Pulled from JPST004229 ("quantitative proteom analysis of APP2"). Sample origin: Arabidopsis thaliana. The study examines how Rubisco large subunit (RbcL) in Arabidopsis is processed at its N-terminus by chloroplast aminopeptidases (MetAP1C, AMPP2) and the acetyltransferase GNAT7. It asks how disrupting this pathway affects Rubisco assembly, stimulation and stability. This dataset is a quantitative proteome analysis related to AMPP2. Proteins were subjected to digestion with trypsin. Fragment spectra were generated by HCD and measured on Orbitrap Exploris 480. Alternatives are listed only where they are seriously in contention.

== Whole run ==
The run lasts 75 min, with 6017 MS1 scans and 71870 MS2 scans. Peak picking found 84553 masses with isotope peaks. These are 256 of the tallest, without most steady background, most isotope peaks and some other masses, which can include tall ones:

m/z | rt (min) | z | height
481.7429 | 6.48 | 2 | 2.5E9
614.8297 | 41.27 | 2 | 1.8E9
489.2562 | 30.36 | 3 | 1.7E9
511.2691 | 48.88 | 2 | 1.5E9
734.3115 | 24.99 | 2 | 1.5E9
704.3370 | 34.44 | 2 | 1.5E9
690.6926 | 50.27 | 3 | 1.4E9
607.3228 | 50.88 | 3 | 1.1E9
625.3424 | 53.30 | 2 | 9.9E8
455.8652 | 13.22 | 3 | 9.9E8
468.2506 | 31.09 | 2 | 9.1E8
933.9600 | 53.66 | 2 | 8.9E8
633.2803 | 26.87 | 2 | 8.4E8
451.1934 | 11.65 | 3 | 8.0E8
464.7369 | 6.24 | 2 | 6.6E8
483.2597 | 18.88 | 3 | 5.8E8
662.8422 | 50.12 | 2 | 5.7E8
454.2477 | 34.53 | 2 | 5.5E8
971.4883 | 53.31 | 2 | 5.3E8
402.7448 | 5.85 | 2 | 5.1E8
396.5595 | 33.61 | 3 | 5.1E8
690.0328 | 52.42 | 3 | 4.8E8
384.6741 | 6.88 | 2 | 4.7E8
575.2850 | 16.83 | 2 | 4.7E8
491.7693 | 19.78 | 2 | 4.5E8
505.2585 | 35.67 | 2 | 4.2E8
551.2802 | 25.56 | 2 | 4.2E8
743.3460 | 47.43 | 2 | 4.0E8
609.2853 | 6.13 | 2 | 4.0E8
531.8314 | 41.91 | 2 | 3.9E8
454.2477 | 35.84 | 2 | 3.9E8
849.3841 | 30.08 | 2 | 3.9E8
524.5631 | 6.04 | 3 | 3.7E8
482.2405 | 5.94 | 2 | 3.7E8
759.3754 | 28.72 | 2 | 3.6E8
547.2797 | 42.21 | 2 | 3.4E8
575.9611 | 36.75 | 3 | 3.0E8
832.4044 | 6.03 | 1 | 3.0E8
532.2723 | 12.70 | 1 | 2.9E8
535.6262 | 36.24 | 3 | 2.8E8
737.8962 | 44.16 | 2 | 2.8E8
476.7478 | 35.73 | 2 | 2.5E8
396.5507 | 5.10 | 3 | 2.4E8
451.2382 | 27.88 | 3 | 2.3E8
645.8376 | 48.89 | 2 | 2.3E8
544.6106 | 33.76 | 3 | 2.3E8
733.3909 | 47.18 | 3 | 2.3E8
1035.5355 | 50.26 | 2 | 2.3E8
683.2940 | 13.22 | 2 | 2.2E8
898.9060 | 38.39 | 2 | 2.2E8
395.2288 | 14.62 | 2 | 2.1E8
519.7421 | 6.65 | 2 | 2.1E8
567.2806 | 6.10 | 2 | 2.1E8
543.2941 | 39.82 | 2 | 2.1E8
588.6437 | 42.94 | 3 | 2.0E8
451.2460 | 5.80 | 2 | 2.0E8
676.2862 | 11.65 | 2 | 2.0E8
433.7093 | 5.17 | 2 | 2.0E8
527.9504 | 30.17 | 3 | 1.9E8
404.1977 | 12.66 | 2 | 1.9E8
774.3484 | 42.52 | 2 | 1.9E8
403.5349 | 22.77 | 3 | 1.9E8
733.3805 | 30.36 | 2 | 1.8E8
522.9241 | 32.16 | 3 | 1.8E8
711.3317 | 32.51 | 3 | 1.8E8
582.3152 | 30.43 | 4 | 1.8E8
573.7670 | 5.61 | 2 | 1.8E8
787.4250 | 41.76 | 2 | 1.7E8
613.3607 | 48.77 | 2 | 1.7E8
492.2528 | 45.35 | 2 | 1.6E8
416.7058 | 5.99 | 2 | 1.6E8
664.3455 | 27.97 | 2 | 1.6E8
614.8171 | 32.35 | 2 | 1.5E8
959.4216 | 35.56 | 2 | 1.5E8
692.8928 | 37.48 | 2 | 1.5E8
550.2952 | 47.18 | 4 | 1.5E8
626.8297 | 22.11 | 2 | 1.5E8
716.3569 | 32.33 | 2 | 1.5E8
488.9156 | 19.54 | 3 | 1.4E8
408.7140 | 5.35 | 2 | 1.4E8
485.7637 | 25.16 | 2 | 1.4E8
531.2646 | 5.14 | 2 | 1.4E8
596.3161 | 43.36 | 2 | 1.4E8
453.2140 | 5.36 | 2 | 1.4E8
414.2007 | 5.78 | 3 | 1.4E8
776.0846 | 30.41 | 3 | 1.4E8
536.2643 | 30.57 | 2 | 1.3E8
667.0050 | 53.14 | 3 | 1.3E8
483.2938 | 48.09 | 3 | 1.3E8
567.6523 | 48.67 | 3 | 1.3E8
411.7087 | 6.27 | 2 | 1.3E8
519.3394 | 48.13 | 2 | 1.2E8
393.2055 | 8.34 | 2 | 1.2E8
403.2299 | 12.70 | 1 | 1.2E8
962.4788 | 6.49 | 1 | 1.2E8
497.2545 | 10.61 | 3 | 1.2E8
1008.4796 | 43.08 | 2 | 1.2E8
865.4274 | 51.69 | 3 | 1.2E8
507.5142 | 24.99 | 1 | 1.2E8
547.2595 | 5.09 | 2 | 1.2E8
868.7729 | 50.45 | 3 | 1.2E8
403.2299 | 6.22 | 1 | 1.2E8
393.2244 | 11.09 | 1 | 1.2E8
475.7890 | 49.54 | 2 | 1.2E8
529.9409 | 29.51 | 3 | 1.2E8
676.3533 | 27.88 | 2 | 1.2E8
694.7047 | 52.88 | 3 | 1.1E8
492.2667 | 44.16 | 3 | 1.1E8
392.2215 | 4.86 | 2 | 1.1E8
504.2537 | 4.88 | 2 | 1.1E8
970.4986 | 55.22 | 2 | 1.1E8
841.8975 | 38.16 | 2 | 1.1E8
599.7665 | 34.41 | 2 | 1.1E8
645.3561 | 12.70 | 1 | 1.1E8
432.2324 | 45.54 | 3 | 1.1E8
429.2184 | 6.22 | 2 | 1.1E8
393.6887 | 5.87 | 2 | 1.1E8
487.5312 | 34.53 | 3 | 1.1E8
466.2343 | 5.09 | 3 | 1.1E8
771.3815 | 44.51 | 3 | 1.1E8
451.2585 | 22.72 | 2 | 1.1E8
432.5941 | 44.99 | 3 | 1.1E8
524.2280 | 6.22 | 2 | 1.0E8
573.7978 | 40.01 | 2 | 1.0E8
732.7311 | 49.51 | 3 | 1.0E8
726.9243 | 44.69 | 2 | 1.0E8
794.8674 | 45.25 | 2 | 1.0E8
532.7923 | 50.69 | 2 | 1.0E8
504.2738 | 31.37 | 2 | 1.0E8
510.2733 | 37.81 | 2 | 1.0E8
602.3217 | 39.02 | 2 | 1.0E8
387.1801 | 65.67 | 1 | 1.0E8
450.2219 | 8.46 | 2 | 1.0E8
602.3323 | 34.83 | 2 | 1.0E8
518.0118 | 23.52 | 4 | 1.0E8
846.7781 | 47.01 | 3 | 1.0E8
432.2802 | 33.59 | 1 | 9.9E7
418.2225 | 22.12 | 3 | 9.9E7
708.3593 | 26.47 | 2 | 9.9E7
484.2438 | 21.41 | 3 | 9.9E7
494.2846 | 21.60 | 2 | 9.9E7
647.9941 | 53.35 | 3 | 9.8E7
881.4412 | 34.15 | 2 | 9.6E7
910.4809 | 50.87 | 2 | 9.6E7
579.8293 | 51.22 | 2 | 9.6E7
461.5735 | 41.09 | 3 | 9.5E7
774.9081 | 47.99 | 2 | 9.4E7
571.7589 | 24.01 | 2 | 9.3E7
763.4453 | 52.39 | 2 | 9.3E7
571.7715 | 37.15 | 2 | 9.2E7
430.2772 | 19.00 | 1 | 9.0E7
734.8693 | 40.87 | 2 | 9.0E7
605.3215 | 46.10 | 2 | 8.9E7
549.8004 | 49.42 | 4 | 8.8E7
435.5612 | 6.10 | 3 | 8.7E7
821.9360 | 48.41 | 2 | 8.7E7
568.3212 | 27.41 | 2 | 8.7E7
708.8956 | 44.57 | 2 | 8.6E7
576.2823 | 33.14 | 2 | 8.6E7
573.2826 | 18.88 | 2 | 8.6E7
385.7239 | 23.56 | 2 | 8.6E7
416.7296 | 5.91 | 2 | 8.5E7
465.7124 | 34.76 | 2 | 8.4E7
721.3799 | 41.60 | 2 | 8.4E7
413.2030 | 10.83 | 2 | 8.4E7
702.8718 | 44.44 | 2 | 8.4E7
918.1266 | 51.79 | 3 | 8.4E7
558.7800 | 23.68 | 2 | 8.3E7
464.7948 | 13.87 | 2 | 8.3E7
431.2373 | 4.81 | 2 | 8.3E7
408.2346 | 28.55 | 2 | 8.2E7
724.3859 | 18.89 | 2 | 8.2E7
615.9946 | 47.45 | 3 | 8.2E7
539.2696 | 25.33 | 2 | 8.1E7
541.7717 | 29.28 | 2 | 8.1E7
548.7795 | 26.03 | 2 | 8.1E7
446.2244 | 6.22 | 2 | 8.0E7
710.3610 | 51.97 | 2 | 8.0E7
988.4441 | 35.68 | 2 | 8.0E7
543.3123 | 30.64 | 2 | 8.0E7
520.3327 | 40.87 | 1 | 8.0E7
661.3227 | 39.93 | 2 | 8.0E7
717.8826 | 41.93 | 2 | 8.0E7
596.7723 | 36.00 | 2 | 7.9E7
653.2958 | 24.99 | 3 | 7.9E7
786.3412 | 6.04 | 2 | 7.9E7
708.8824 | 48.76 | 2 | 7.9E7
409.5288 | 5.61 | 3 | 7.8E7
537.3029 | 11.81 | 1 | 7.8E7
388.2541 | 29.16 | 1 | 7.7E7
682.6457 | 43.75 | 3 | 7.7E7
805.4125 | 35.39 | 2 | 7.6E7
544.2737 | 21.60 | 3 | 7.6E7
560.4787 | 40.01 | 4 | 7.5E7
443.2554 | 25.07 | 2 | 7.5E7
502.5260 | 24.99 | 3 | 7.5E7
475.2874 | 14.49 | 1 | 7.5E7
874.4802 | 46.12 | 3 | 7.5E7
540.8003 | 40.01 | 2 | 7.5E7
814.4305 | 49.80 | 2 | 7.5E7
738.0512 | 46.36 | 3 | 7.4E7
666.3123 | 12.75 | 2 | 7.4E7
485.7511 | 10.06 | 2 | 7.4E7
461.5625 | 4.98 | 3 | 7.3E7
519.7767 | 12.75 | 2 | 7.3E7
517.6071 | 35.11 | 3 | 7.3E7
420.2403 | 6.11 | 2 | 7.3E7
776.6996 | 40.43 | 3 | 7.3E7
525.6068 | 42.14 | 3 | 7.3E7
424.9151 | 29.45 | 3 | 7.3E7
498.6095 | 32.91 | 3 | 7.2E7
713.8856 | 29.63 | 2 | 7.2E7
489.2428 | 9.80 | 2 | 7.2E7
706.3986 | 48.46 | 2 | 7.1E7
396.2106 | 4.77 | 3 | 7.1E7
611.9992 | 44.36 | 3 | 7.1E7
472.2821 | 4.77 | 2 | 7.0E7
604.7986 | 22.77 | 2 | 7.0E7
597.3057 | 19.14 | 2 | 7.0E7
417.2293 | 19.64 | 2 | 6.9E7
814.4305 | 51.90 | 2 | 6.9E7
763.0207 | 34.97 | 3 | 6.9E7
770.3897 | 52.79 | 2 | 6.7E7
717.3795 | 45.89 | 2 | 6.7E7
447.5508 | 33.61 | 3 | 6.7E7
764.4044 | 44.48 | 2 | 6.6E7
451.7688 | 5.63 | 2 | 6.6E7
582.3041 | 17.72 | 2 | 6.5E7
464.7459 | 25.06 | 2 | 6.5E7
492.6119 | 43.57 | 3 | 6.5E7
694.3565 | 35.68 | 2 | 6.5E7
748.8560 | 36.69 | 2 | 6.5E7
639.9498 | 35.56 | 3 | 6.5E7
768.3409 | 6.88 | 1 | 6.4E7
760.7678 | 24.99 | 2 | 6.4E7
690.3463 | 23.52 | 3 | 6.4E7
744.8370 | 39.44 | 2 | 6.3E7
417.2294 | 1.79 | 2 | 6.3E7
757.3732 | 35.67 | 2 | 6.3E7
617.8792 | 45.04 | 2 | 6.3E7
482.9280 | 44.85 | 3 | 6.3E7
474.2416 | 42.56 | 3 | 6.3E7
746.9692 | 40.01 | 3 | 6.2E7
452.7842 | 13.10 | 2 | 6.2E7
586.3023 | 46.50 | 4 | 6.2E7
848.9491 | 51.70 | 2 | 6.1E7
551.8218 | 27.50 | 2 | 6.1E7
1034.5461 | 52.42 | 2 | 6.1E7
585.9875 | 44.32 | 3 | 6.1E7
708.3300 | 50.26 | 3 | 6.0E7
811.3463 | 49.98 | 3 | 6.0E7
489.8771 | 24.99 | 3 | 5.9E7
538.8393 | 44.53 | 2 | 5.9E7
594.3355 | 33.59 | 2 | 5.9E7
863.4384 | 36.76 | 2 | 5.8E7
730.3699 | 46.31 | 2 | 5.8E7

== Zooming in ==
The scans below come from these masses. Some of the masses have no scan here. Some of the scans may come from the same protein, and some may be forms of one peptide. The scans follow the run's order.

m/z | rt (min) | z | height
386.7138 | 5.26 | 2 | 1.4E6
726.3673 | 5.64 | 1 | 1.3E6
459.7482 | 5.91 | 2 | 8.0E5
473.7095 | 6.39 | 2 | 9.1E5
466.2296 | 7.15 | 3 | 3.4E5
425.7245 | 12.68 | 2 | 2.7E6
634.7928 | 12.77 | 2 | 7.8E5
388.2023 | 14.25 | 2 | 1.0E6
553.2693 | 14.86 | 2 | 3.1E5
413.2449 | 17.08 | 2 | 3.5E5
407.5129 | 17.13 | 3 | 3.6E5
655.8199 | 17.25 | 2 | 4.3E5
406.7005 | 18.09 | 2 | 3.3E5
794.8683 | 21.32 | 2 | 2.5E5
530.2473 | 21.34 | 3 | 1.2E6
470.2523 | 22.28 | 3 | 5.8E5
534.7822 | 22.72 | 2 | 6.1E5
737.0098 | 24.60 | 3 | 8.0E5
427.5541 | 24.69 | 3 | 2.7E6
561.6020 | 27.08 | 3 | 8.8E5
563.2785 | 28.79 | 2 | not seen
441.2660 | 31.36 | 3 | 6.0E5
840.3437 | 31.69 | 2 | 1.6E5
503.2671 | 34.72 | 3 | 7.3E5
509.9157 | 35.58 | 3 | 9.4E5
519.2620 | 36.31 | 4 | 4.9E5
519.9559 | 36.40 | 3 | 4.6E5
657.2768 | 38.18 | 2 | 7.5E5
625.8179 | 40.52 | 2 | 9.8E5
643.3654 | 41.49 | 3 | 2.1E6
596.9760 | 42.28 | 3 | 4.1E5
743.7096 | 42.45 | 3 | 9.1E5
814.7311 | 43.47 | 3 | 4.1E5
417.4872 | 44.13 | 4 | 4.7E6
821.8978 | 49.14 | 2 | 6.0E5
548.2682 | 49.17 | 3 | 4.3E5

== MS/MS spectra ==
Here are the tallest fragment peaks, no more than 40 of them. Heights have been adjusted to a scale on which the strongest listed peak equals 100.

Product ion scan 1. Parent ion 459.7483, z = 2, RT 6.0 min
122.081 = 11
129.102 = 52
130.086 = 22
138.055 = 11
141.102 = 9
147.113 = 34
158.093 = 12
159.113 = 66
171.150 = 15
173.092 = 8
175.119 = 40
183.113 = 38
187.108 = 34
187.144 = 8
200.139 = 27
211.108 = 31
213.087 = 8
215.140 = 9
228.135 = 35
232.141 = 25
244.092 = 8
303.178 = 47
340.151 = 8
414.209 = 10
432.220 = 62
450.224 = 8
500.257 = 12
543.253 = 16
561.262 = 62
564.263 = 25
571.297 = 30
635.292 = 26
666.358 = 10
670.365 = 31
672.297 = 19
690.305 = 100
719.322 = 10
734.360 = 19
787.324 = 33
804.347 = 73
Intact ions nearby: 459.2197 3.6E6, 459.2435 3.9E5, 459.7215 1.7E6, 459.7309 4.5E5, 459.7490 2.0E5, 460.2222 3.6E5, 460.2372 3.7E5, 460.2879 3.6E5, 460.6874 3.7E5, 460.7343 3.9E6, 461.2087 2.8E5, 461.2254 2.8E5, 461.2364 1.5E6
Call: no peptide assigned
Several fragments fit a peptide of similar m/z: LNEEEAGR [z=2] - y1+ 175.119, b2+ 228.135, y2+ 232.141, y3+ 303.178, y4+ 432.220, y5+ 561.262, y6+ 690.305, y7+ 804.347

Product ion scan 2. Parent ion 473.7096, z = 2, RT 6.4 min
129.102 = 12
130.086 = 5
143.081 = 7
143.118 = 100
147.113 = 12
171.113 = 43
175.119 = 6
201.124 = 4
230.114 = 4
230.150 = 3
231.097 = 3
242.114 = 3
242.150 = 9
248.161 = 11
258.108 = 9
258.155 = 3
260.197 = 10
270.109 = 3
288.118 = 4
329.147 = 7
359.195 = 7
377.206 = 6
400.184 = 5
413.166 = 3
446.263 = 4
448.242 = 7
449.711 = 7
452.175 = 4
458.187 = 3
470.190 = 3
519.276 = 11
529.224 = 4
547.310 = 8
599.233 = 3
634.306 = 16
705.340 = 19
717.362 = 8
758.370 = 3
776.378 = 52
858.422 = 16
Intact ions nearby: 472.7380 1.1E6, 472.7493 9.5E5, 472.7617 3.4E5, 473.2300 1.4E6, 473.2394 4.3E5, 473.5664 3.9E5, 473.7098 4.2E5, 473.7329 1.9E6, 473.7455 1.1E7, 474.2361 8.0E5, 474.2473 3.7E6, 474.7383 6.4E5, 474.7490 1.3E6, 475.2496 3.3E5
Call: WGGDGGGQGR, probability 0.60
Source protein: Protein REDUCED CHLOROPLAST COVERAGE 1 (REC1, F4HS99), if the peptide is right
Fragment ions:
175.119: y1+

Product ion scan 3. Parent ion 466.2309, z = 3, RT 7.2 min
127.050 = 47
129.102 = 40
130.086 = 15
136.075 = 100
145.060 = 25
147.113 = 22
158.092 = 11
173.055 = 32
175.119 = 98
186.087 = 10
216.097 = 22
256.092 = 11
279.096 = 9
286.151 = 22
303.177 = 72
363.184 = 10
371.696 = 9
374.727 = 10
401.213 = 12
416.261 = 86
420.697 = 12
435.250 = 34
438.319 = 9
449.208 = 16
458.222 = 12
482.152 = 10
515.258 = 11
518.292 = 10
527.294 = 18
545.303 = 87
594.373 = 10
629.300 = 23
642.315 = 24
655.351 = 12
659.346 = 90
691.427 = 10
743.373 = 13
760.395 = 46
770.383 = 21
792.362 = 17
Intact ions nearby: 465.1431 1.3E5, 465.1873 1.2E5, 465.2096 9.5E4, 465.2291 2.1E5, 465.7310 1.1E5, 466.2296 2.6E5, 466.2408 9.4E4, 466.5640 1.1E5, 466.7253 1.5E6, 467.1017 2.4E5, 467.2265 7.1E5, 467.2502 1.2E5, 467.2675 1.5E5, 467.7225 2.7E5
Call: KTEQGTSM(ox)ELTR, probability 0.60
Source protein: Protein REDUCED CHLOROPLAST COVERAGE 1 (REC1, F4HS99), if the peptide is right
Fragment ions:
175.119: y1+
518.292: y4+
158.092: y1-NH3+

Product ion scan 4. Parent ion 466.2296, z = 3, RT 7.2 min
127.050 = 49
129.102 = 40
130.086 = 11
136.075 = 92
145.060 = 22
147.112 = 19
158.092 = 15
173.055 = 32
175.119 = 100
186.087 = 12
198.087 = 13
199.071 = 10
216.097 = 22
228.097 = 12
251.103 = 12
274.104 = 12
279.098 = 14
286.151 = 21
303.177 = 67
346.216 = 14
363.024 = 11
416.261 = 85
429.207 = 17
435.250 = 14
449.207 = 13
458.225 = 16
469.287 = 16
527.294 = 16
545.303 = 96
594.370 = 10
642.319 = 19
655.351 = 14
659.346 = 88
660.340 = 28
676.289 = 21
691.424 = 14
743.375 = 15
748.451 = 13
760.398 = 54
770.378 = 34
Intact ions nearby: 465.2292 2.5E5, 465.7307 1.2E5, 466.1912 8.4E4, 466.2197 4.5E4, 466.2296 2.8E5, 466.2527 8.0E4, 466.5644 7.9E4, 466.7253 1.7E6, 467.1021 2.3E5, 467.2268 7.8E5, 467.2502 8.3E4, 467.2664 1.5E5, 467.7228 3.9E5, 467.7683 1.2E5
Call: KTEQGTSM(ox)ELTR, probability 0.60
Source protein: Protein REDUCED CHLOROPLAST COVERAGE 1 (REC1, F4HS99), if the peptide is right
Fragment ions:
175.119: y1+
158.092: y1-NH3+

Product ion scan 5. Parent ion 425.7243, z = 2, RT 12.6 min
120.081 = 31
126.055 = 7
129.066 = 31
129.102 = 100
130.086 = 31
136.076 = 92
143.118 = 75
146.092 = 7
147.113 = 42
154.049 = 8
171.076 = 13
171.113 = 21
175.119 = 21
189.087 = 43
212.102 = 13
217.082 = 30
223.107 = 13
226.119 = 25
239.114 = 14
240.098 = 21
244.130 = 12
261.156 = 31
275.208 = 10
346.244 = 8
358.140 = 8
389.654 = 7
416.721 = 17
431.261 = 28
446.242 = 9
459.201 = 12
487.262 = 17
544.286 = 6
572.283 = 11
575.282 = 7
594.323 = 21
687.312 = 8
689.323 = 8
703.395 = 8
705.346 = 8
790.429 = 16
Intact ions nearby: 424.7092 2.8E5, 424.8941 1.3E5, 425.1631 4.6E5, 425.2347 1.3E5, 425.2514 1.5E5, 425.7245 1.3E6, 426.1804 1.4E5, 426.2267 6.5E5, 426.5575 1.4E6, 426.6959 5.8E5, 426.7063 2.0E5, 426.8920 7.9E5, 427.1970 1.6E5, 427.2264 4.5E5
Call: QQYGLNK, probability 0.99
Source protein: DUF3700 domain-containing protein (At5g43830, A0A178U6D3)
Fragment ions:
147.113: y1+
261.156: y2+
431.261: y4+
594.323: y5+
129.102: y1-H2O+
130.086: y1-NH3+
244.130: y2-NH3+
705.346: y6-NH3+
239.114: b2-H2O+
240.098: b2-NH3+
459.201: b4-H2O+
572.283: b5-H2O+
687.312: b6-NH3+
416.721: precursor-H2O++
136.076: immonium Y

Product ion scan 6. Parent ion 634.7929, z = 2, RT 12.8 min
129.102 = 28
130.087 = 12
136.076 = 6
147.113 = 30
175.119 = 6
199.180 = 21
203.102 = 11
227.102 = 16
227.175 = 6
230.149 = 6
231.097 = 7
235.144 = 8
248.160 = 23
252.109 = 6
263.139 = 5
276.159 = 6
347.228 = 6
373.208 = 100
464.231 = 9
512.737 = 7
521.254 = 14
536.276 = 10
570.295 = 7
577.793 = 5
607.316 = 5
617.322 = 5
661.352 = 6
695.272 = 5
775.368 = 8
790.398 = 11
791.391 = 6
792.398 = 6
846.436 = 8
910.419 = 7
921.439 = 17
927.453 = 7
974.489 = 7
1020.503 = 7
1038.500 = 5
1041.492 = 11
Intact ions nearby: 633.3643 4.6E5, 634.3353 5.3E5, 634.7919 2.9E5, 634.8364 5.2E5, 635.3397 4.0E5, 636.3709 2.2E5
Call: TEQGTSM(ox)ELTR, probability 0.90
Source protein: Protein REDUCED CHLOROPLAST COVERAGE 1 (REC1, F4HS99)
Fragment ions:
175.119: y1+
910.419: y8+
1038.500: y9+
231.097: b2+
846.436: y8-CH4SO+
974.489: y9-CH4SO+
203.102: a2+

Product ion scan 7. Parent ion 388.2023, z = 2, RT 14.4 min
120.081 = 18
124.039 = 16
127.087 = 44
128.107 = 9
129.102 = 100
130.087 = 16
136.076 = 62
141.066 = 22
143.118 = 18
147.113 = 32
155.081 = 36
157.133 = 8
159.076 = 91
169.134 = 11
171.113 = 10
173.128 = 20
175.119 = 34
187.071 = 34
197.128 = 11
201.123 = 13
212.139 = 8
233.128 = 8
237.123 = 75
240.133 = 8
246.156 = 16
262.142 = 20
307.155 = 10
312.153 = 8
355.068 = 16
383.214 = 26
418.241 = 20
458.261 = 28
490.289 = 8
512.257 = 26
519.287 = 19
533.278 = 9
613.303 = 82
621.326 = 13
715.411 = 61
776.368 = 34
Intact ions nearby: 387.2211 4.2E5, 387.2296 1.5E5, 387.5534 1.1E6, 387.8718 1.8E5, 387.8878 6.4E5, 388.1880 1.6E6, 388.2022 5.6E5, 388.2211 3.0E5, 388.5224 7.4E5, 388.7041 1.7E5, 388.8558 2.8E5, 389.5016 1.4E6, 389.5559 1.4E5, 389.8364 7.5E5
Call: GPYPVDK, probability 0.95
Source protein: DUF3700 domain-containing protein (At5g43830, A0A178U6D3)
Fragment ions:
147.113: y1+
262.142: y2+
458.261: y4+
621.326: y5+
155.081: b2+
129.102: y1-H2O+
130.087: y1-NH3+
127.087: a2+
312.153: int. PVD
136.076: immonium Y

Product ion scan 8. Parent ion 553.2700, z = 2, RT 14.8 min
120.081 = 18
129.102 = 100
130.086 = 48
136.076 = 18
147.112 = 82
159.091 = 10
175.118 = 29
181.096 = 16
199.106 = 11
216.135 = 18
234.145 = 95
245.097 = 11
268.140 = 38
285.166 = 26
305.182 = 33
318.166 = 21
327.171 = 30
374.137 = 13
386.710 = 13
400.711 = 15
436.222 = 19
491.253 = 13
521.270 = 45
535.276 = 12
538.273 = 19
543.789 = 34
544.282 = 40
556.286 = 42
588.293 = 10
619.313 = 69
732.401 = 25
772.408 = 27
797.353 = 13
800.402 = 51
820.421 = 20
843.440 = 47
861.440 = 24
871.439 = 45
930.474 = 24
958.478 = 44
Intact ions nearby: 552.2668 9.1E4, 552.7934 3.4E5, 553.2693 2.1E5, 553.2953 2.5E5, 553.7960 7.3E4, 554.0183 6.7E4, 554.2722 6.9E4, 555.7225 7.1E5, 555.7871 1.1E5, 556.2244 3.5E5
Call: M(ox)PEIGATSQR, probability 0.99
Source protein: Nascent polypeptide-associated complex subunit alpha-like protein 2 (At3g49470, Q94JX9)
Fragment ions:
175.118: y1+
491.253: y4+
619.313: y6+
732.401: y7+
861.440: y8+
958.478: y9+
245.097: b2+
374.137: b3+
285.166: y2-H2O+
544.282: y5-H2O+
843.440: y8-H2O+
181.096: b2-CH4SO+
521.270: precursor-CH4SO++

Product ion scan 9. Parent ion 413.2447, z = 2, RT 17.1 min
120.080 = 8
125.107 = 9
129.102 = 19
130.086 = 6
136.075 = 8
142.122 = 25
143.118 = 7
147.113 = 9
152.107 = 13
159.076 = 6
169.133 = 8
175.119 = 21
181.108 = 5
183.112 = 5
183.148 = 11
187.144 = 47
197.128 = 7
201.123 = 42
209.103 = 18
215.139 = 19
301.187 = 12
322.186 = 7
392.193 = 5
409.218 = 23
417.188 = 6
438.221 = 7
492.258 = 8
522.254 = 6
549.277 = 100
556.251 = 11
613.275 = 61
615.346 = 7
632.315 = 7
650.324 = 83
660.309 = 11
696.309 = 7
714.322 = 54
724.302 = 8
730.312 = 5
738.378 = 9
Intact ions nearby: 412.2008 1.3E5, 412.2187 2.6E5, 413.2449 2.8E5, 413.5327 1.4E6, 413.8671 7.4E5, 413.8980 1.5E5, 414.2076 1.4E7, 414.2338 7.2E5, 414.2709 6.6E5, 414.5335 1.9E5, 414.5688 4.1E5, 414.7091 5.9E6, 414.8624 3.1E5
Call: PITVNPGK, probability 0.50
Source protein: glucose-6-phosphate 1-epimerase (At4g25900, Q9SVZ5), if the peptide is right
Fragment ions:
147.113: y1+
301.187: y3+
615.346: y6+
129.102: y1-H2O+
130.086: y1-NH3+
183.148: a2+

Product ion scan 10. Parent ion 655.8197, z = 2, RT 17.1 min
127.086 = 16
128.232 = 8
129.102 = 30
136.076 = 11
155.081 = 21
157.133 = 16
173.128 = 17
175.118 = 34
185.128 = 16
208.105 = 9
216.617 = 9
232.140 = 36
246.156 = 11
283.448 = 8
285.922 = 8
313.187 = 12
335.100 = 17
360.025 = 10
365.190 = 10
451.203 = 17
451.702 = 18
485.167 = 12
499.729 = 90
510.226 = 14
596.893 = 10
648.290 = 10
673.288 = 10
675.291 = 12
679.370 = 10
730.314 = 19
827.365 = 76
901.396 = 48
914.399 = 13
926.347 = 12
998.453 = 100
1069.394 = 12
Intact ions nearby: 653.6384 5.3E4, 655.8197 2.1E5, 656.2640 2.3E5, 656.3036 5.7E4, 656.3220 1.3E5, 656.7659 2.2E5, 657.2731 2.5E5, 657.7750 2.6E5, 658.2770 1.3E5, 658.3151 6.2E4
Call: LAQPPEGNEEAR, probability 0.90
Source protein: Ubiquitin-conjugating enzyme E2 variant 1A (UEV1A, Q93YP0)
Fragment ions:
175.118: y1+
246.156: y2+
901.396: y8+
451.203: y8++
998.453: y9+
499.729: y9++
185.128: b2+
313.187: b3+
157.133: a2+
451.702: y8++ isotope

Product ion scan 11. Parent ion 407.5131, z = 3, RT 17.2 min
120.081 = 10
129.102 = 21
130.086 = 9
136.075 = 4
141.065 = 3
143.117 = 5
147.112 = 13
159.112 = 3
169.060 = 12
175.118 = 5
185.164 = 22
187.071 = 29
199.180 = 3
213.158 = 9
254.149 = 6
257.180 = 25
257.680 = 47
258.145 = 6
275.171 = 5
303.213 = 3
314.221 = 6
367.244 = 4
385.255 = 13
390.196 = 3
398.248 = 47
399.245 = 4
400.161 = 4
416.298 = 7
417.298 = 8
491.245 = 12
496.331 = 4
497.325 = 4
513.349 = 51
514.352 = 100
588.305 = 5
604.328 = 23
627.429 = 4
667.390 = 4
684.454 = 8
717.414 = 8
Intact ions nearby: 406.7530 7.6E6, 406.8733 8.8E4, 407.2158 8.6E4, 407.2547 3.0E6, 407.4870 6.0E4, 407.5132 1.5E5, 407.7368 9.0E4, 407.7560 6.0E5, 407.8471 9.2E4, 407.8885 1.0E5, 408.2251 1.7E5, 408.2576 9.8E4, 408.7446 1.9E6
Call: DHFM(ox)TPEEAK, probability 0.60
Source protein: ATP-dependent Clp protease proteolytic subunit 2, mitochondrial (CLPP2, Q9FN42), if the peptide is right
Fragment ions:
147.112: y1+
400.161: b3+
129.102: y1-H2O+
130.086: y1-NH3+
120.081: immonium F

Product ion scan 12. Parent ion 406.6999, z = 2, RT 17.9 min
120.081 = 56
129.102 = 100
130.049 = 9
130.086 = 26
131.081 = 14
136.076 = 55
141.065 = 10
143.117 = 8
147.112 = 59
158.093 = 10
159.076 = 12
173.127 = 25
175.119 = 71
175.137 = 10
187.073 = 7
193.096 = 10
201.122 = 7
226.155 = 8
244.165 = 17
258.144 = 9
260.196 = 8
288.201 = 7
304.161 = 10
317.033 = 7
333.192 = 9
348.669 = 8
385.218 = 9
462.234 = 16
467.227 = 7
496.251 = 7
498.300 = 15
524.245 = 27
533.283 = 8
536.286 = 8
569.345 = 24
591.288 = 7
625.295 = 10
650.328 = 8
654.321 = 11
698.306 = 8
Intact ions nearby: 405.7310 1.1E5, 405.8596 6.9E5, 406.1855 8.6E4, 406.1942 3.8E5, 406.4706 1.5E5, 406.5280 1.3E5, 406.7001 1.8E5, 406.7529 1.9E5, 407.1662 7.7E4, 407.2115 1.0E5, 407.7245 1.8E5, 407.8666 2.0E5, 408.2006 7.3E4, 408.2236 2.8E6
Call: ASSAYWK, probability 0.95
Source protein: Threonine--tRNA ligase, mitochondrial 1 (THRRS, O04630)
Fragment ions:
147.112: y1+
333.192: y2+
496.251: y3+
654.321: y5+
159.076: b2+
129.102: y1-H2O+
130.086: y1-NH3+
141.065: b2-H2O+
131.081: a2+
136.076: immonium Y

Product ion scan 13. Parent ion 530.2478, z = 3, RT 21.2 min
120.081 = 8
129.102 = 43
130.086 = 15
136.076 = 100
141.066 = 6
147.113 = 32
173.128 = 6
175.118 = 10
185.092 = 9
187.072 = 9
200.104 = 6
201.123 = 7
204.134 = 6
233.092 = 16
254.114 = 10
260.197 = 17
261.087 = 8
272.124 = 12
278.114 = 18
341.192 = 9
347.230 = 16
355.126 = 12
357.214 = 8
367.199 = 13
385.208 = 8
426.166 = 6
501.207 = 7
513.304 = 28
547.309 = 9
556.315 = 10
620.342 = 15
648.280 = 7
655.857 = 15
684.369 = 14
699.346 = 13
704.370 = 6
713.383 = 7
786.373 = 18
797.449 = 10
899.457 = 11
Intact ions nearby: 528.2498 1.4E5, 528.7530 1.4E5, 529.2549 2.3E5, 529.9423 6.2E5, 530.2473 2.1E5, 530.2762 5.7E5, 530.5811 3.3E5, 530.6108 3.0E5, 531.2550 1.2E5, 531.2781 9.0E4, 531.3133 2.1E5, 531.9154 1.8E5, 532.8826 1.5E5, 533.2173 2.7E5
Call: EGADAVM(ox)LSGETAHGK, probability 0.90
Source protein: Plastidial pyruvate kinase 2 (PKP2, Q9FLW9)
Fragment ions:
147.113: y1+
204.134: y2+
341.192: y3+
699.346: y7+
786.373: y8+
899.457: y9+
187.072: b2+
129.102: y1-H2O+
130.086: y1-NH3+
355.126: b4-H2O+
426.166: b5-H2O+

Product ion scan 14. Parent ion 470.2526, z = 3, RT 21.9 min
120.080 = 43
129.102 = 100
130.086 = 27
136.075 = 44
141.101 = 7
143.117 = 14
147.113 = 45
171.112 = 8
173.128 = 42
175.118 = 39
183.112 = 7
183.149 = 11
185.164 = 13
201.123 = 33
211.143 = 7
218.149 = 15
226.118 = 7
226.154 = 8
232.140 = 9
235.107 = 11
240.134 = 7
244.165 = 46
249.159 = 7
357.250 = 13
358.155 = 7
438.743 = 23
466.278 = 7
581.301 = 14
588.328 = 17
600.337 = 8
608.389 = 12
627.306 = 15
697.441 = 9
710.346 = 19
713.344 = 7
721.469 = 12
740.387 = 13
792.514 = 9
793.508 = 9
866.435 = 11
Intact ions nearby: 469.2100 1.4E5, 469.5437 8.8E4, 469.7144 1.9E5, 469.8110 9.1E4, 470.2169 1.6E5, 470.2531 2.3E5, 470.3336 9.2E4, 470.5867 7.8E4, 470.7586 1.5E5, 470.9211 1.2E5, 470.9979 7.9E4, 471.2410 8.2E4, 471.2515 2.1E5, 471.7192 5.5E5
Call: KVSDLGVEDYKR, probability 0.99
Source protein: glucose-6-phosphate 1-epimerase (At4g25900, Q9SVZ5)
Fragment ions:
175.118: y1+
466.278: y3+
581.301: y4+
710.346: y5+
866.435: y7+
600.337: b6+
211.143: b2-NH3+
136.075: immonium Y

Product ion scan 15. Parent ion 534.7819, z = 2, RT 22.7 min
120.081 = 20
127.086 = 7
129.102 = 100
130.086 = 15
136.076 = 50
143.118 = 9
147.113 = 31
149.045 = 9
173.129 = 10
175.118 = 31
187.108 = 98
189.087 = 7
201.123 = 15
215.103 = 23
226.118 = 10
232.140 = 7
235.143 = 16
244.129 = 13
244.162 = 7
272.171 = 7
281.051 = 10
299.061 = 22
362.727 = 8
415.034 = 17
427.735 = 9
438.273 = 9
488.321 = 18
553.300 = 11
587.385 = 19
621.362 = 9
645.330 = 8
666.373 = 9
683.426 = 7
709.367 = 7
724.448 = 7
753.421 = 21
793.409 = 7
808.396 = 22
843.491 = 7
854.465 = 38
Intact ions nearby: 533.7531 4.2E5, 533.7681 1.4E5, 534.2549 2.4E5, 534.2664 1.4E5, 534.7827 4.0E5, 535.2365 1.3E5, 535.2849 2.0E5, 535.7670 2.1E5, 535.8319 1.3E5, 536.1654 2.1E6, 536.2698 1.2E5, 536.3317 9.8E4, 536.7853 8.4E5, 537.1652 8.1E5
Call: DVTSIDKYK, probability 0.99
Source protein: Phosphoglycerate mutase family protein (At3g60440, F4JBU0)
Fragment ions:
147.113: y1+
438.273: y3+
553.300: y4+
753.421: y6+
854.465: y7+
427.735: y7++
215.103: b2+
129.102: y1-H2O+
130.086: y1-NH3+
187.108: a2+
173.129: int. VT-CO
189.087: int. TS
201.123: int. VT
244.129: int. DK
136.076: immonium Y

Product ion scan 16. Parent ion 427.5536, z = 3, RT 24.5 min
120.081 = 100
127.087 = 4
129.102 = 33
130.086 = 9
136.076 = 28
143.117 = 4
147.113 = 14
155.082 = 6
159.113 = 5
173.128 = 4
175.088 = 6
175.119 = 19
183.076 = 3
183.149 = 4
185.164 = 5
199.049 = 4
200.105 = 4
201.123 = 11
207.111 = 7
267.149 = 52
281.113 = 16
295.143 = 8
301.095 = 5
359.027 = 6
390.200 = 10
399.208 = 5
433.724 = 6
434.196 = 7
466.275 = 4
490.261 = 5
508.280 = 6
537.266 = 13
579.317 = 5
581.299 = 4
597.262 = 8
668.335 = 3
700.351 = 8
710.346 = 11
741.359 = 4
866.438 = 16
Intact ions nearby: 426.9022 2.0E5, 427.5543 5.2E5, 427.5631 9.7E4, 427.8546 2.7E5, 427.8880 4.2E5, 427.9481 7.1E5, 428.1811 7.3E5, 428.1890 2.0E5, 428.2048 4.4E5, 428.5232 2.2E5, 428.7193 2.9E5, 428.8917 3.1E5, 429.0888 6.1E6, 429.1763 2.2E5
Relative to scan 14, the neutral mass is about 128.10 Da lighter. The peaks in common include that scan's y1+, y3+, y4+, y5+ and y7+.
Call: VSDLGVEDYKR, probability 0.99
Source protein: glucose-6-phosphate 1-epimerase (At4g25900, Q9SVZ5)
Fragment ions:
175.119: y1+
466.275: y3+
581.299: y4+
710.346: y5+
866.438: y7+
433.724: y7++
490.261: y8++
700.351: b7+
159.113: a2+
136.076: immonium Y

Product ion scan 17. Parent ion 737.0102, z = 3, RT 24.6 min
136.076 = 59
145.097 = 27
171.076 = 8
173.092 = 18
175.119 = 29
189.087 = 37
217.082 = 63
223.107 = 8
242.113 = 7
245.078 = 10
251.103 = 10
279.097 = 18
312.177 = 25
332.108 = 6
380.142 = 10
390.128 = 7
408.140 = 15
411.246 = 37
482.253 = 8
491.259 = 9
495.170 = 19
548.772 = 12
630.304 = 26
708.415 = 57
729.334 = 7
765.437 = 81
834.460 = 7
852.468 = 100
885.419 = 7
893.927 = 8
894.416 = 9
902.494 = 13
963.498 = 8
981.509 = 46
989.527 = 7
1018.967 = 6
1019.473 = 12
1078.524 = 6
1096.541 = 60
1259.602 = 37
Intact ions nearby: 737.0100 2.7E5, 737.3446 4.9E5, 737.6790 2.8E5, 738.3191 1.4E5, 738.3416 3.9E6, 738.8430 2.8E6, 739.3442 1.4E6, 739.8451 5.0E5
Call: TASYSSYADHHSPGLTTQGTK, probability 0.60
Source protein: Protein REDUCED CHLOROPLAST COVERAGE 1 (REC1, F4HS99), if the peptide is right
Fragment ions:
902.494: y9+
989.527: y10+
893.927: y17++
1018.967: y19++
173.092: b2+
242.113: b3-H2O+
145.097: a2+
136.076: immonium Y
1019.473: y19++ isotope

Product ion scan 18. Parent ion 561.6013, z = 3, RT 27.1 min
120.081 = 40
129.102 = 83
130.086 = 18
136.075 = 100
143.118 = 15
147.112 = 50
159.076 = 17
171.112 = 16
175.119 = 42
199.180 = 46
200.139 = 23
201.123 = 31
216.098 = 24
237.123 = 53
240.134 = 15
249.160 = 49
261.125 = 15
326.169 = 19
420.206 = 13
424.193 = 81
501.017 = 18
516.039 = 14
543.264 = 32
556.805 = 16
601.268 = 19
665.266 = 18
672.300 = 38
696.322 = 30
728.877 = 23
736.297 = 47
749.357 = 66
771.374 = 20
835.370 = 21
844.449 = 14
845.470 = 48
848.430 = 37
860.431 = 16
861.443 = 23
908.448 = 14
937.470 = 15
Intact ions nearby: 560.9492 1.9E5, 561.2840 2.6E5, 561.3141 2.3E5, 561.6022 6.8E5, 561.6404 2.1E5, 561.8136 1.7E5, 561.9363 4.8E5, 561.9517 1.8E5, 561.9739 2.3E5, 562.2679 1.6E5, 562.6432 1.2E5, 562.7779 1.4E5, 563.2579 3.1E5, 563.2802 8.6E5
Call: HTGQPLDVVANNM(ox)DR, probability 0.99
Source protein: ATP-dependent Clp protease proteolytic subunit 2, mitochondrial (CLPP2, Q9FN42)
Fragment ions:
175.119: y1+
665.266: y5+
736.297: y6+
835.370: y7+
424.193: b4+
261.125: b5++
749.357: b7+
848.430: b8+
601.268: y5-CH4SO+
672.300: y6-CH4SO+
771.374: y7-CH4SO+
326.169: int. PLD

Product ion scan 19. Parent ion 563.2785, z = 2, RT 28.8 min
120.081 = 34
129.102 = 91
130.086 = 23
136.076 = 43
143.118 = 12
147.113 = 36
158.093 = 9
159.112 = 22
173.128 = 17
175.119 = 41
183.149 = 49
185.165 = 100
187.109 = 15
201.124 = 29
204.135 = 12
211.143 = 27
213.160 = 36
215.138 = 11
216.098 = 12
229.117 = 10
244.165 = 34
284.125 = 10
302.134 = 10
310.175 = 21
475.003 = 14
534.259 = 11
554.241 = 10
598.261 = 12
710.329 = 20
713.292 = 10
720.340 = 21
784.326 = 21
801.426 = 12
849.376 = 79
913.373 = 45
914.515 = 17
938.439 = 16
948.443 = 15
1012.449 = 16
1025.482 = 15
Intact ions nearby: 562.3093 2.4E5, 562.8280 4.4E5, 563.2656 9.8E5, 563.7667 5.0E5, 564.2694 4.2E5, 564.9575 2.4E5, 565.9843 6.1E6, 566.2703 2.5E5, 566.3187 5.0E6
Call: VSDLGVEDYK selected as M+1, probability 0.99
Source protein: glucose-6-phosphate 1-epimerase (At4g25900, Q9SVZ5)
Fragment ions:
147.113: y1+
310.175: y2+
554.241: y4+
710.329: y6+
938.439: y8+
1025.482: y9+
187.109: b2+
302.134: b3+
129.102: y1-H2O+
130.086: y1-NH3+
284.125: b3-H2O+
159.112: a2+
136.076: immonium Y

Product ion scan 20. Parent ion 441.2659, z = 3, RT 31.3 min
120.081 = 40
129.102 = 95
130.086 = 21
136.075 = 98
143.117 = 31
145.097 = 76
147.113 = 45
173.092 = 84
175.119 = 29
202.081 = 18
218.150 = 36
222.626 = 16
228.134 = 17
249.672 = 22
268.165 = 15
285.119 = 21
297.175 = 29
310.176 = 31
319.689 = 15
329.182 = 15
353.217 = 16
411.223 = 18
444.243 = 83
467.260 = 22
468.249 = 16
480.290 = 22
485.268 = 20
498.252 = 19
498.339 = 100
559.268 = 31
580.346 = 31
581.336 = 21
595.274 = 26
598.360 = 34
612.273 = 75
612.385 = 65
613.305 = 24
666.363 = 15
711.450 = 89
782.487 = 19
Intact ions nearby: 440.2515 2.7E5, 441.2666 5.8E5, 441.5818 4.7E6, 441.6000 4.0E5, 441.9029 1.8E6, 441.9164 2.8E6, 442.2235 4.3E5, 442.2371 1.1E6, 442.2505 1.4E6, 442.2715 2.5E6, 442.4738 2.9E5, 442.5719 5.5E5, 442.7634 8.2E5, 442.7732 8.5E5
Call: KTDVVSLVPVHK, probability 0.90
Source protein: Protein REDUCED CHLOROPLAST COVERAGE 1 (REC1, F4HS99)
Fragment ions:
147.113: y1+
480.290: y4+
173.092: b3++
444.243: b4+
222.626: b4++
129.102: y1-H2O+
130.086: y1-NH3+

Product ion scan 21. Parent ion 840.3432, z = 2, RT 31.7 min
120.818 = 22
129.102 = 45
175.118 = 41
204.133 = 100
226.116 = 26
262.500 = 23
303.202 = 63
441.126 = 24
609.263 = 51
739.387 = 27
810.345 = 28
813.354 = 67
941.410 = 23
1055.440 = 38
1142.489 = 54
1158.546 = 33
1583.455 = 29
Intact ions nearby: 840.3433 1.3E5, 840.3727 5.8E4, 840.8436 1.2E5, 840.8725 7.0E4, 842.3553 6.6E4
Call: VSGM(ox)M(ox)SNQGFGDFDR, probability 0.90
Source protein: KH domain-containing protein At2g38610 (At2g38610, Q9ZVI3)
Fragment ions:
175.118: y1+
609.263: y5+
813.354: y7+
941.410: y8+
1055.440: y9+
1142.489: y10+
226.116: b3-H2O+

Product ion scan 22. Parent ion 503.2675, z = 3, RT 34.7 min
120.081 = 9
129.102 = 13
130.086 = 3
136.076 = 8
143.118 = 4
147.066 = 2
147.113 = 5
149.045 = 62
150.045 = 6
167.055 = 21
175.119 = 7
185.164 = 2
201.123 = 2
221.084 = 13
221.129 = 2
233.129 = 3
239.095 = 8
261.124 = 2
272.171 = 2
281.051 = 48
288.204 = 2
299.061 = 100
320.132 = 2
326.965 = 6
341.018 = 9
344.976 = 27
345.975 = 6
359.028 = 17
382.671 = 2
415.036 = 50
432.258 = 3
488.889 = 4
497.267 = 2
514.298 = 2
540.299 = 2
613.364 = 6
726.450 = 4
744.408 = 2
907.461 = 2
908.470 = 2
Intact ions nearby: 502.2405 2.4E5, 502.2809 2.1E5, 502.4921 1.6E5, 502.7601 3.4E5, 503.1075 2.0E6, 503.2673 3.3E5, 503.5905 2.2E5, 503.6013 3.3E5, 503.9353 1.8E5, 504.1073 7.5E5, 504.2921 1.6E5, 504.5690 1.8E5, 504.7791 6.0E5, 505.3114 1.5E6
Call: QSNVSEHLVEIPR, probability 0.90
Source protein: Protein REDUCED CHLOROPLAST COVERAGE 1 (REC1, F4HS99)
Fragment ions:
175.119: y1+
272.171: y2+
514.298: y4+
613.364: y5+
726.450: y6+
432.258: y7++
540.299: y9++
382.671: b7-H2O++
497.267: precursor-H2O+++

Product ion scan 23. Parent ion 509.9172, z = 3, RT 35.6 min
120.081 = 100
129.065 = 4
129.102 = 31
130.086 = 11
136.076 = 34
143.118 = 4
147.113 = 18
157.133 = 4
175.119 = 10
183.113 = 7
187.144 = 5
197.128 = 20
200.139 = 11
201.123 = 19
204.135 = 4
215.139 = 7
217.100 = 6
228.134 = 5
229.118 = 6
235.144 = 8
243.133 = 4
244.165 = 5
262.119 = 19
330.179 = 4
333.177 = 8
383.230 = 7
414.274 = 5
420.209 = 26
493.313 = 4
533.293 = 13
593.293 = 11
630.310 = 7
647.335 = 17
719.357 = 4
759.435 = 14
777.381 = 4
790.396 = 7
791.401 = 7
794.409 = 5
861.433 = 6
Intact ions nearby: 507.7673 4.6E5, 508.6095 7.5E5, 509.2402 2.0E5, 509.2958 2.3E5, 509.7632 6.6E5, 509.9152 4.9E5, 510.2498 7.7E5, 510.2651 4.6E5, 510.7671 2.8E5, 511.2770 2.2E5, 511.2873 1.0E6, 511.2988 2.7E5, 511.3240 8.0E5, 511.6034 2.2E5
Call: FNLEYAAEDEAKK, probability 0.90
Source protein: Threonine--tRNA ligase, mitochondrial 1 (THRRS, O04630)
Fragment ions:
147.113: y1+
719.357: y6+
790.396: y7+
861.433: y8+
262.119: b2+
129.102: y1-H2O+
130.086: y1-NH3+
200.139: int. AK
215.139: int. LE-CO
228.134: int. NL
243.133: int. LE
120.081: immonium F
136.076: immonium Y
791.401: y7+ isotope

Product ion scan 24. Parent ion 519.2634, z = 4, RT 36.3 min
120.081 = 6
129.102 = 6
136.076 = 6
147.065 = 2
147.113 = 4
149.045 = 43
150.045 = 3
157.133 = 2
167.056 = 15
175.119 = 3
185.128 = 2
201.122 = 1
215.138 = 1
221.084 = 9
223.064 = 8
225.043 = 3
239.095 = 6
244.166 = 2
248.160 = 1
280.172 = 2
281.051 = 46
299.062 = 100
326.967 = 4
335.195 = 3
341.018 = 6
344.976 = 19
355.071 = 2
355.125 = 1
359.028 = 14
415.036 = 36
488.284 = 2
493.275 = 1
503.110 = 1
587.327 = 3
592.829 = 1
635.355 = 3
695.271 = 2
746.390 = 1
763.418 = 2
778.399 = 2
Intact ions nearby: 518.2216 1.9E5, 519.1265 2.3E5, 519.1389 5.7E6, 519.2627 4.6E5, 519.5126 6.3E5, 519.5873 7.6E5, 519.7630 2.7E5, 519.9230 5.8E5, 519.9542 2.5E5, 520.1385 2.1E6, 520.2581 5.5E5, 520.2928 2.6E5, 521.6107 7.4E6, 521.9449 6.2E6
Call: EGADAVM(ox)LSGETAHGKFPLK, probability 0.60
Source protein: Plastidial pyruvate kinase 2 (PKP2, Q9FLW9), if the peptide is right
Fragment ions:
147.113: y1+
592.829: y11++
129.102: y1-H2O+
355.125: b4-H2O+
120.081: immonium F

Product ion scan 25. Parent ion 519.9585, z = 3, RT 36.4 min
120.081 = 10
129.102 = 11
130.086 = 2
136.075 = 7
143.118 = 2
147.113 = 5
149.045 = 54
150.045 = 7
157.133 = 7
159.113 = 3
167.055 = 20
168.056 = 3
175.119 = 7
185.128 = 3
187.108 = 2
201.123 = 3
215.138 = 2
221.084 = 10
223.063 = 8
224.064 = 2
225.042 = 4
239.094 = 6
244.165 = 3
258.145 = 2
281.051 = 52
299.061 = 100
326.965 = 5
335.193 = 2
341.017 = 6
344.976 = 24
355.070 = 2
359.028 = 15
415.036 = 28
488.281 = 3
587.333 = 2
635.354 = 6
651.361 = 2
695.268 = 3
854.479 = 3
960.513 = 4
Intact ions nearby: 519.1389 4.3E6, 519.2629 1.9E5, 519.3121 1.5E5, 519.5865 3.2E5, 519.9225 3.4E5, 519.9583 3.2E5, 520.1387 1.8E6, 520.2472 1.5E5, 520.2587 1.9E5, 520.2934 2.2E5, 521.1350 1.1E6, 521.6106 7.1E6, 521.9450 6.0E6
Call: AGVSVAITDNKDVLR, probability 0.60
Source protein: Pectinesterase inhibitor domain-containing protein (At3g62820, A0A384KS64), if the peptide is right
Fragment ions:
175.119: y1+
960.513: y8+

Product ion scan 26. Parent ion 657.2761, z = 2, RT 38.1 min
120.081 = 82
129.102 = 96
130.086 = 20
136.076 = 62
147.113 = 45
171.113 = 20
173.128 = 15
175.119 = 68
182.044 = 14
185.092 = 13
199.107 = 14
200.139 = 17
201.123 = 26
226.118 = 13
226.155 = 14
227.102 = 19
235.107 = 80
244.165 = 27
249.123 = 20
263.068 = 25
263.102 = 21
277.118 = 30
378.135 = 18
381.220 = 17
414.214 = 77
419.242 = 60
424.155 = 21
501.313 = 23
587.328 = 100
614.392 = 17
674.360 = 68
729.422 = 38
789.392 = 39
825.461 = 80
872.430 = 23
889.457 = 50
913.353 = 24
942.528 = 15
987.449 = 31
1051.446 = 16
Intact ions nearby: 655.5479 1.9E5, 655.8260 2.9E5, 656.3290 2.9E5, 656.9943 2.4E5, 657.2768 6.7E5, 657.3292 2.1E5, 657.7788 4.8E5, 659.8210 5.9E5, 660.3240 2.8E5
Call: DFDM(ox)DSPAPFR, probability 0.99
Source protein: Protein REDUCED CHLOROPLAST COVERAGE 1 (REC1, F4HS99)
Fragment ions:
175.119: y1+
419.242: y3+
587.328: y5+
674.360: y6+
789.392: y7+
1051.446: y9+
263.102: b2+
378.135: b3+
872.430: y8-CH4SO+
987.449: y9-CH4SO+
235.107: a2+
120.081: immonium F

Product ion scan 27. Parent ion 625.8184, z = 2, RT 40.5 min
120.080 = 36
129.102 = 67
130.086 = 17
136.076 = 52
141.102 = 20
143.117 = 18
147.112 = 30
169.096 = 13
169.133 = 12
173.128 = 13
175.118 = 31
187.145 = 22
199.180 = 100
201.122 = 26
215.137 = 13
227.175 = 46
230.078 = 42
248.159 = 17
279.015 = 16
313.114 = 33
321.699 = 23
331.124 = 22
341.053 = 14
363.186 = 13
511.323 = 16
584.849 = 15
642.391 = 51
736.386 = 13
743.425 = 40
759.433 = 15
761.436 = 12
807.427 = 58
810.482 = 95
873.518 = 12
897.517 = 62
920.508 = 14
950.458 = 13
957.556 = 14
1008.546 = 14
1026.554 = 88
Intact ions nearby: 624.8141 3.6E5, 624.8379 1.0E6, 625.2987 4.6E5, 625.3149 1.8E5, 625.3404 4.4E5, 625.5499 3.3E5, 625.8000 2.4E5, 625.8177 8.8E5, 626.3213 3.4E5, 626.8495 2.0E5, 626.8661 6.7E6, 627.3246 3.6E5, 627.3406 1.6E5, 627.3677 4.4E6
Call: DNTIAIM(ox)LDTK, probability 0.99
Source protein: Plastidial pyruvate kinase 2 (PKP2, Q9FLW9)
Fragment ions:
147.112: y1+
248.159: y2+
363.186: y3+
736.386: y6+
807.427: y7+
920.508: y8+
230.078: b2+
331.124: b3+
129.102: y1-H2O+
130.086: y1-NH3+
743.425: y7-CH4SO+
957.556: y9-CH4SO+
313.114: b3-H2O+

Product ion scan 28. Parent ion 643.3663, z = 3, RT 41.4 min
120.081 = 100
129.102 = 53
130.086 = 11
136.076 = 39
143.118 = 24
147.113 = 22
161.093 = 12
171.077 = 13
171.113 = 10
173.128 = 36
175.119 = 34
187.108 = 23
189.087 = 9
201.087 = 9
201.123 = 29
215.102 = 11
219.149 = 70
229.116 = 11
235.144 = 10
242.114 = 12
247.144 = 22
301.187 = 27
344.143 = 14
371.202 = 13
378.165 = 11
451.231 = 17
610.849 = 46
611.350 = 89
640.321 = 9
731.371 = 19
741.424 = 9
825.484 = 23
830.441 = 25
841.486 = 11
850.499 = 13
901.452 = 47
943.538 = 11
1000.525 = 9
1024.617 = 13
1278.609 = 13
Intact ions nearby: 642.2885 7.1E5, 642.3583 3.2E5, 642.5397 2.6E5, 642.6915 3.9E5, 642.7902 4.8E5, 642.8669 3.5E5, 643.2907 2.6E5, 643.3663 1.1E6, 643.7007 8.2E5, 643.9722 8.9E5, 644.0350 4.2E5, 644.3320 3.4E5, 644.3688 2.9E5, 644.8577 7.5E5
Call: FVTVESAAVAKPITVNPGK, probability 0.90
Source protein: glucose-6-phosphate 1-epimerase (At4g25900, Q9SVZ5)
Fragment ions:
147.113: y1+
301.187: y3+
825.484: y8+
1024.617: y10+
741.424: y15++
841.486: y17++
247.144: b2+
129.102: y1-H2O+
130.086: y1-NH3+
187.108: y2-NH3+
219.149: a2+
120.081: immonium F

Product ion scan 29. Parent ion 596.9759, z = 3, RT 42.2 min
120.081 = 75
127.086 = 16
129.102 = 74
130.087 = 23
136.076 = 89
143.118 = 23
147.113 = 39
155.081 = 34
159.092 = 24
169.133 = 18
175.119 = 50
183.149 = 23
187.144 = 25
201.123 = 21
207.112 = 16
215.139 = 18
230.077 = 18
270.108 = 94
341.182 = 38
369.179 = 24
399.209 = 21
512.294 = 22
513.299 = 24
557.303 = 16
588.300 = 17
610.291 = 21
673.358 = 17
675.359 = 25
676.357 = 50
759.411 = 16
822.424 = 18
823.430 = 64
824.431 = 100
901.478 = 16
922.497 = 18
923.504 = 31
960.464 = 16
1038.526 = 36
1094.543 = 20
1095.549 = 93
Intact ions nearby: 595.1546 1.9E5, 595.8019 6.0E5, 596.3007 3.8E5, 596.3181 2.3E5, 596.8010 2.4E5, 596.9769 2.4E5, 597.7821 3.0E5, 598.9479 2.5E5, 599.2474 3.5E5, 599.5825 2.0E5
Call: DNTIAIM(ox)LDTKGPEVR, probability 0.90
Source protein: Plastidial pyruvate kinase 2 (PKP2, Q9FLW9)
Fragment ions:
175.119: y1+
557.303: y5+
901.478: y8+
673.358: y12++
230.077: b2+

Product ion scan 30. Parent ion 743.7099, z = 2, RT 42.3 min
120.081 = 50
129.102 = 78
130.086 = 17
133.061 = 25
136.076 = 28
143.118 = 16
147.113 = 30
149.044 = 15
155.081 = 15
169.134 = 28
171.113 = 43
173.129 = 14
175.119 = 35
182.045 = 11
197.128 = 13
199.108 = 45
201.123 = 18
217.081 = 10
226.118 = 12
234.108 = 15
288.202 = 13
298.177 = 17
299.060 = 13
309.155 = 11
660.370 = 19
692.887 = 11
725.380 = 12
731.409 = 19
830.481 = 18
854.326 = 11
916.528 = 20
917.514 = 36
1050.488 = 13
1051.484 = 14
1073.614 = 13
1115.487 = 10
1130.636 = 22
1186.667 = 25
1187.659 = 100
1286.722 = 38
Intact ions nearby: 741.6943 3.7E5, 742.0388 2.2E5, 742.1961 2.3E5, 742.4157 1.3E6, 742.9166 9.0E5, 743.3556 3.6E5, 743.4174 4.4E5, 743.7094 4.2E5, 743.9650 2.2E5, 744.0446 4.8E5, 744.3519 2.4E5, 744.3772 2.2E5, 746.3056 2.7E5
Call: no reliable match

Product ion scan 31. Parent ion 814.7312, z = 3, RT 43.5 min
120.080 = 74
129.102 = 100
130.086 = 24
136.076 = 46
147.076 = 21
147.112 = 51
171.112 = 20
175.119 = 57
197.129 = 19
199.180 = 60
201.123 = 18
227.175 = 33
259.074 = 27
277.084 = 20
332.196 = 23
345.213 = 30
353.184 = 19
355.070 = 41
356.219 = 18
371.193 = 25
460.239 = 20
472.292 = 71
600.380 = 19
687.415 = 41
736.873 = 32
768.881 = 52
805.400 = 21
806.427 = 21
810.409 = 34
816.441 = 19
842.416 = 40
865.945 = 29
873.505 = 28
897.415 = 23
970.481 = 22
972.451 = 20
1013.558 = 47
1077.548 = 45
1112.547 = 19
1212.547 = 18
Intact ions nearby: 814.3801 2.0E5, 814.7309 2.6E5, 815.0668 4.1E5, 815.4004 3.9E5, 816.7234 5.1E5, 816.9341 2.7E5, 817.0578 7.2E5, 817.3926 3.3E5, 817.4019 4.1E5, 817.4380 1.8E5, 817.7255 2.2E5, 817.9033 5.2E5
Call: LLEM(ox)QQFGDTSVGM(ox)WSKPTVR, probability 0.99
Source protein: Plastidial pyruvate kinase 2 (PKP2, Q9FLW9)
Fragment ions:
175.119: y1+
472.292: y4+
600.380: y5+
687.415: y6+
873.505: y7+
1077.548: y9+
768.881: y14++
842.416: y15++
970.481: y17++
227.175: b2+
356.219: b3+
1013.558: y9-CH4SO+
810.409: y15-CH4SO++
199.180: a2+
201.123: int. TV
259.074: int. EM(ox)-H2O
277.084: int. EM(ox)
120.080: immonium F

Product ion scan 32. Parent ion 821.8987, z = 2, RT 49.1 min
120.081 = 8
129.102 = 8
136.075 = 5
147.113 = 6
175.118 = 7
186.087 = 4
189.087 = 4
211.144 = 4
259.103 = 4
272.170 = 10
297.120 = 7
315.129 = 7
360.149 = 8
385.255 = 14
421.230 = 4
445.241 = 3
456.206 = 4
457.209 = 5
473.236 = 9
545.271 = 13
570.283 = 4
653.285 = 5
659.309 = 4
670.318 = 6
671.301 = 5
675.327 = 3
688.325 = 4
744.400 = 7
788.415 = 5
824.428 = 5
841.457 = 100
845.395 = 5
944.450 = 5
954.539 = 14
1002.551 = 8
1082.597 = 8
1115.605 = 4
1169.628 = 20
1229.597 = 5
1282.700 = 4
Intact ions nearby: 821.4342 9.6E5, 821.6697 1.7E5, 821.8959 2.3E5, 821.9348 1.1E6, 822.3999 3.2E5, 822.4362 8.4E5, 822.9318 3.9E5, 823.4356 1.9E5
Call: EGQVDAVVWNPWDK, probability 0.90
Source protein: glucose-6-phosphate 1-epimerase (At4g25900, Q9SVZ5)
Fragment ions:
147.113: y1+
545.271: y4+
659.309: y5+
845.395: y6+
944.450: y7+
1229.597: y10+
315.129: b3+
129.102: y1-H2O+
297.120: b3-H2O+
Probable second peptide in the scan: TSGNLSQIPPFDIPR [z=2] - y1+ 175.118, b2+ 189.087, y2+ 272.170, b4+ 360.149, y3+ 385.255, b5+ 473.236, b7+ 688.325, y6+ 744.400, y7+ 841.457, y8+ 954.539, y9+ 1082.597, y10+ 1169.628

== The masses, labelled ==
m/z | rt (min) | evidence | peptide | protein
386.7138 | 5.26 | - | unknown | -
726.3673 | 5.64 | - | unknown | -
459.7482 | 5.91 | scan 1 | unknown | -
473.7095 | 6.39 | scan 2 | WGGDGGGQGR (uncertain) | REC1, if the peptide is right
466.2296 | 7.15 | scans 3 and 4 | KTEQGTSM(ox)ELTR (uncertain) | REC1, if the peptide is right
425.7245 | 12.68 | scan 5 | QQYGLNK | DUF3700 domain-containing protein (A0A178U6D3)
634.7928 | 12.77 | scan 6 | TEQGTSM(ox)ELTR | REC1
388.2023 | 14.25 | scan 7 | GPYPVDK | DUF3700 domain-containing protein (A0A178U6D3)
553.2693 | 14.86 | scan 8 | M(ox)PEIGATSQR | At3g49470
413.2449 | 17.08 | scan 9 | PITVNPGK (uncertain) | glucose-6-phosphate 1-epimerase (Q9SVZ5), if the peptide is right
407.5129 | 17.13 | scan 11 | DHFM(ox)TPEEAK (uncertain) | CLPP2, if the peptide is right
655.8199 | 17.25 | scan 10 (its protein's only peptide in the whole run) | LAQPPEGNEEAR | UEV1A (rests on one peptide)
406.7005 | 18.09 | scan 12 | ASSAYWK | THRRS
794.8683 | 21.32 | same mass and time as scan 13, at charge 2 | EGADAVM(ox)LSGETAHGK | PKP2
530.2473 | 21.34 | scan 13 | EGADAVM(ox)LSGETAHGK | PKP2
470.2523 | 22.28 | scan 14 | KVSDLGVEDYKR | glucose-6-phosphate 1-epimerase (Q9SVZ5)
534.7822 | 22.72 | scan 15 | DVTSIDKYK | Phosphoglycerate mutase family protein (F4JBU0)
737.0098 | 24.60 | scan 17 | TASYSSYADHHSPGLTTQGTK (uncertain) | REC1, if the peptide is right
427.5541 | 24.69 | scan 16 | VSDLGVEDYKR | glucose-6-phosphate 1-epimerase (Q9SVZ5)
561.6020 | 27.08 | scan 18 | HTGQPLDVVANNM(ox)DR | CLPP2
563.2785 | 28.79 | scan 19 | VSDLGVEDYK selected as M+1 | glucose-6-phosphate 1-epimerase (Q9SVZ5)
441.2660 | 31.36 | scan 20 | KTDVVSLVPVHK | REC1
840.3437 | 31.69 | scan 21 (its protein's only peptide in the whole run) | VSGM(ox)M(ox)SNQGFGDFDR | At2g38610 (rests on one peptide)
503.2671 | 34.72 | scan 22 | QSNVSEHLVEIPR | REC1
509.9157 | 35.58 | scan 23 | FNLEYAAEDEAKK | THRRS
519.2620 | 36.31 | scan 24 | EGADAVM(ox)LSGETAHGKFPLK (uncertain) | PKP2, if the peptide is right
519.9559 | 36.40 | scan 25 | AGVSVAITDNKDVLR (uncertain) | Pectinesterase inhibitor domain-containing protein (A0A384KS64), if the peptide is right
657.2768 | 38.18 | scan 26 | DFDM(ox)DSPAPFR | REC1
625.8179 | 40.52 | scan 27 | DNTIAIM(ox)LDTK | PKP2
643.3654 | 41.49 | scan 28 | FVTVESAAVAKPITVNPGK | glucose-6-phosphate 1-epimerase (Q9SVZ5)
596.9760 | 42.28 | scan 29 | DNTIAIM(ox)LDTKGPEVR | PKP2
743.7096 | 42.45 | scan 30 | unknown | -
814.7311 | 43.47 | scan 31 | LLEM(ox)QQFGDTSVGM(ox)WSKPTVR | PKP2
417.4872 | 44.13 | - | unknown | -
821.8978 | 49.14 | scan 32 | EGQVDAVVWNPWDK | glucose-6-phosphate 1-epimerase (Q9SVZ5)
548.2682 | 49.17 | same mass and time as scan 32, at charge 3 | EGQVDAVVWNPWDK | glucose-6-phosphate 1-epimerase (Q9SVZ5)

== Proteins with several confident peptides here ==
- Scans 5 and 7: 2 peptides of DUF3700 domain-containing protein (At5g43830, A0A178U6D3). These scans cover residues 92-98 and 117-123 of its 251 residues.
- Scans 6, 20, 22 and 26: 4 peptides of Protein REDUCED CHLOROPLAST COVERAGE 1 (REC1, F4HS99). These scans cover residues 841-863, 1165-1177 and 1436-1446 of its 1797 residues. Scans 2, 3, 4 and 17 may belong here too.
- Scans 12 and 23: 2 peptides of Threonine--tRNA ligase, mitochondrial 1 (THRRS, O04630). These scans cover residues 274-280 and 565-577 of its 709 residues.
- Scans 13, 27, 29 and 31: 4 peptides of Plastidial pyruvate kinase 2 (PKP2, Q9FLW9). These scans cover residues 89-109, 167-182 and 409-424 of its 579 residues. Scan 24 may belong here too.
- Scans 14, 16, 19, 28 and 32: 5 peptides of glucose-6-phosphate 1-epimerase (At4g25900, Q9SVZ5). These scans cover residues 268-312 of its 329 residues. Scan 9 may belong here too.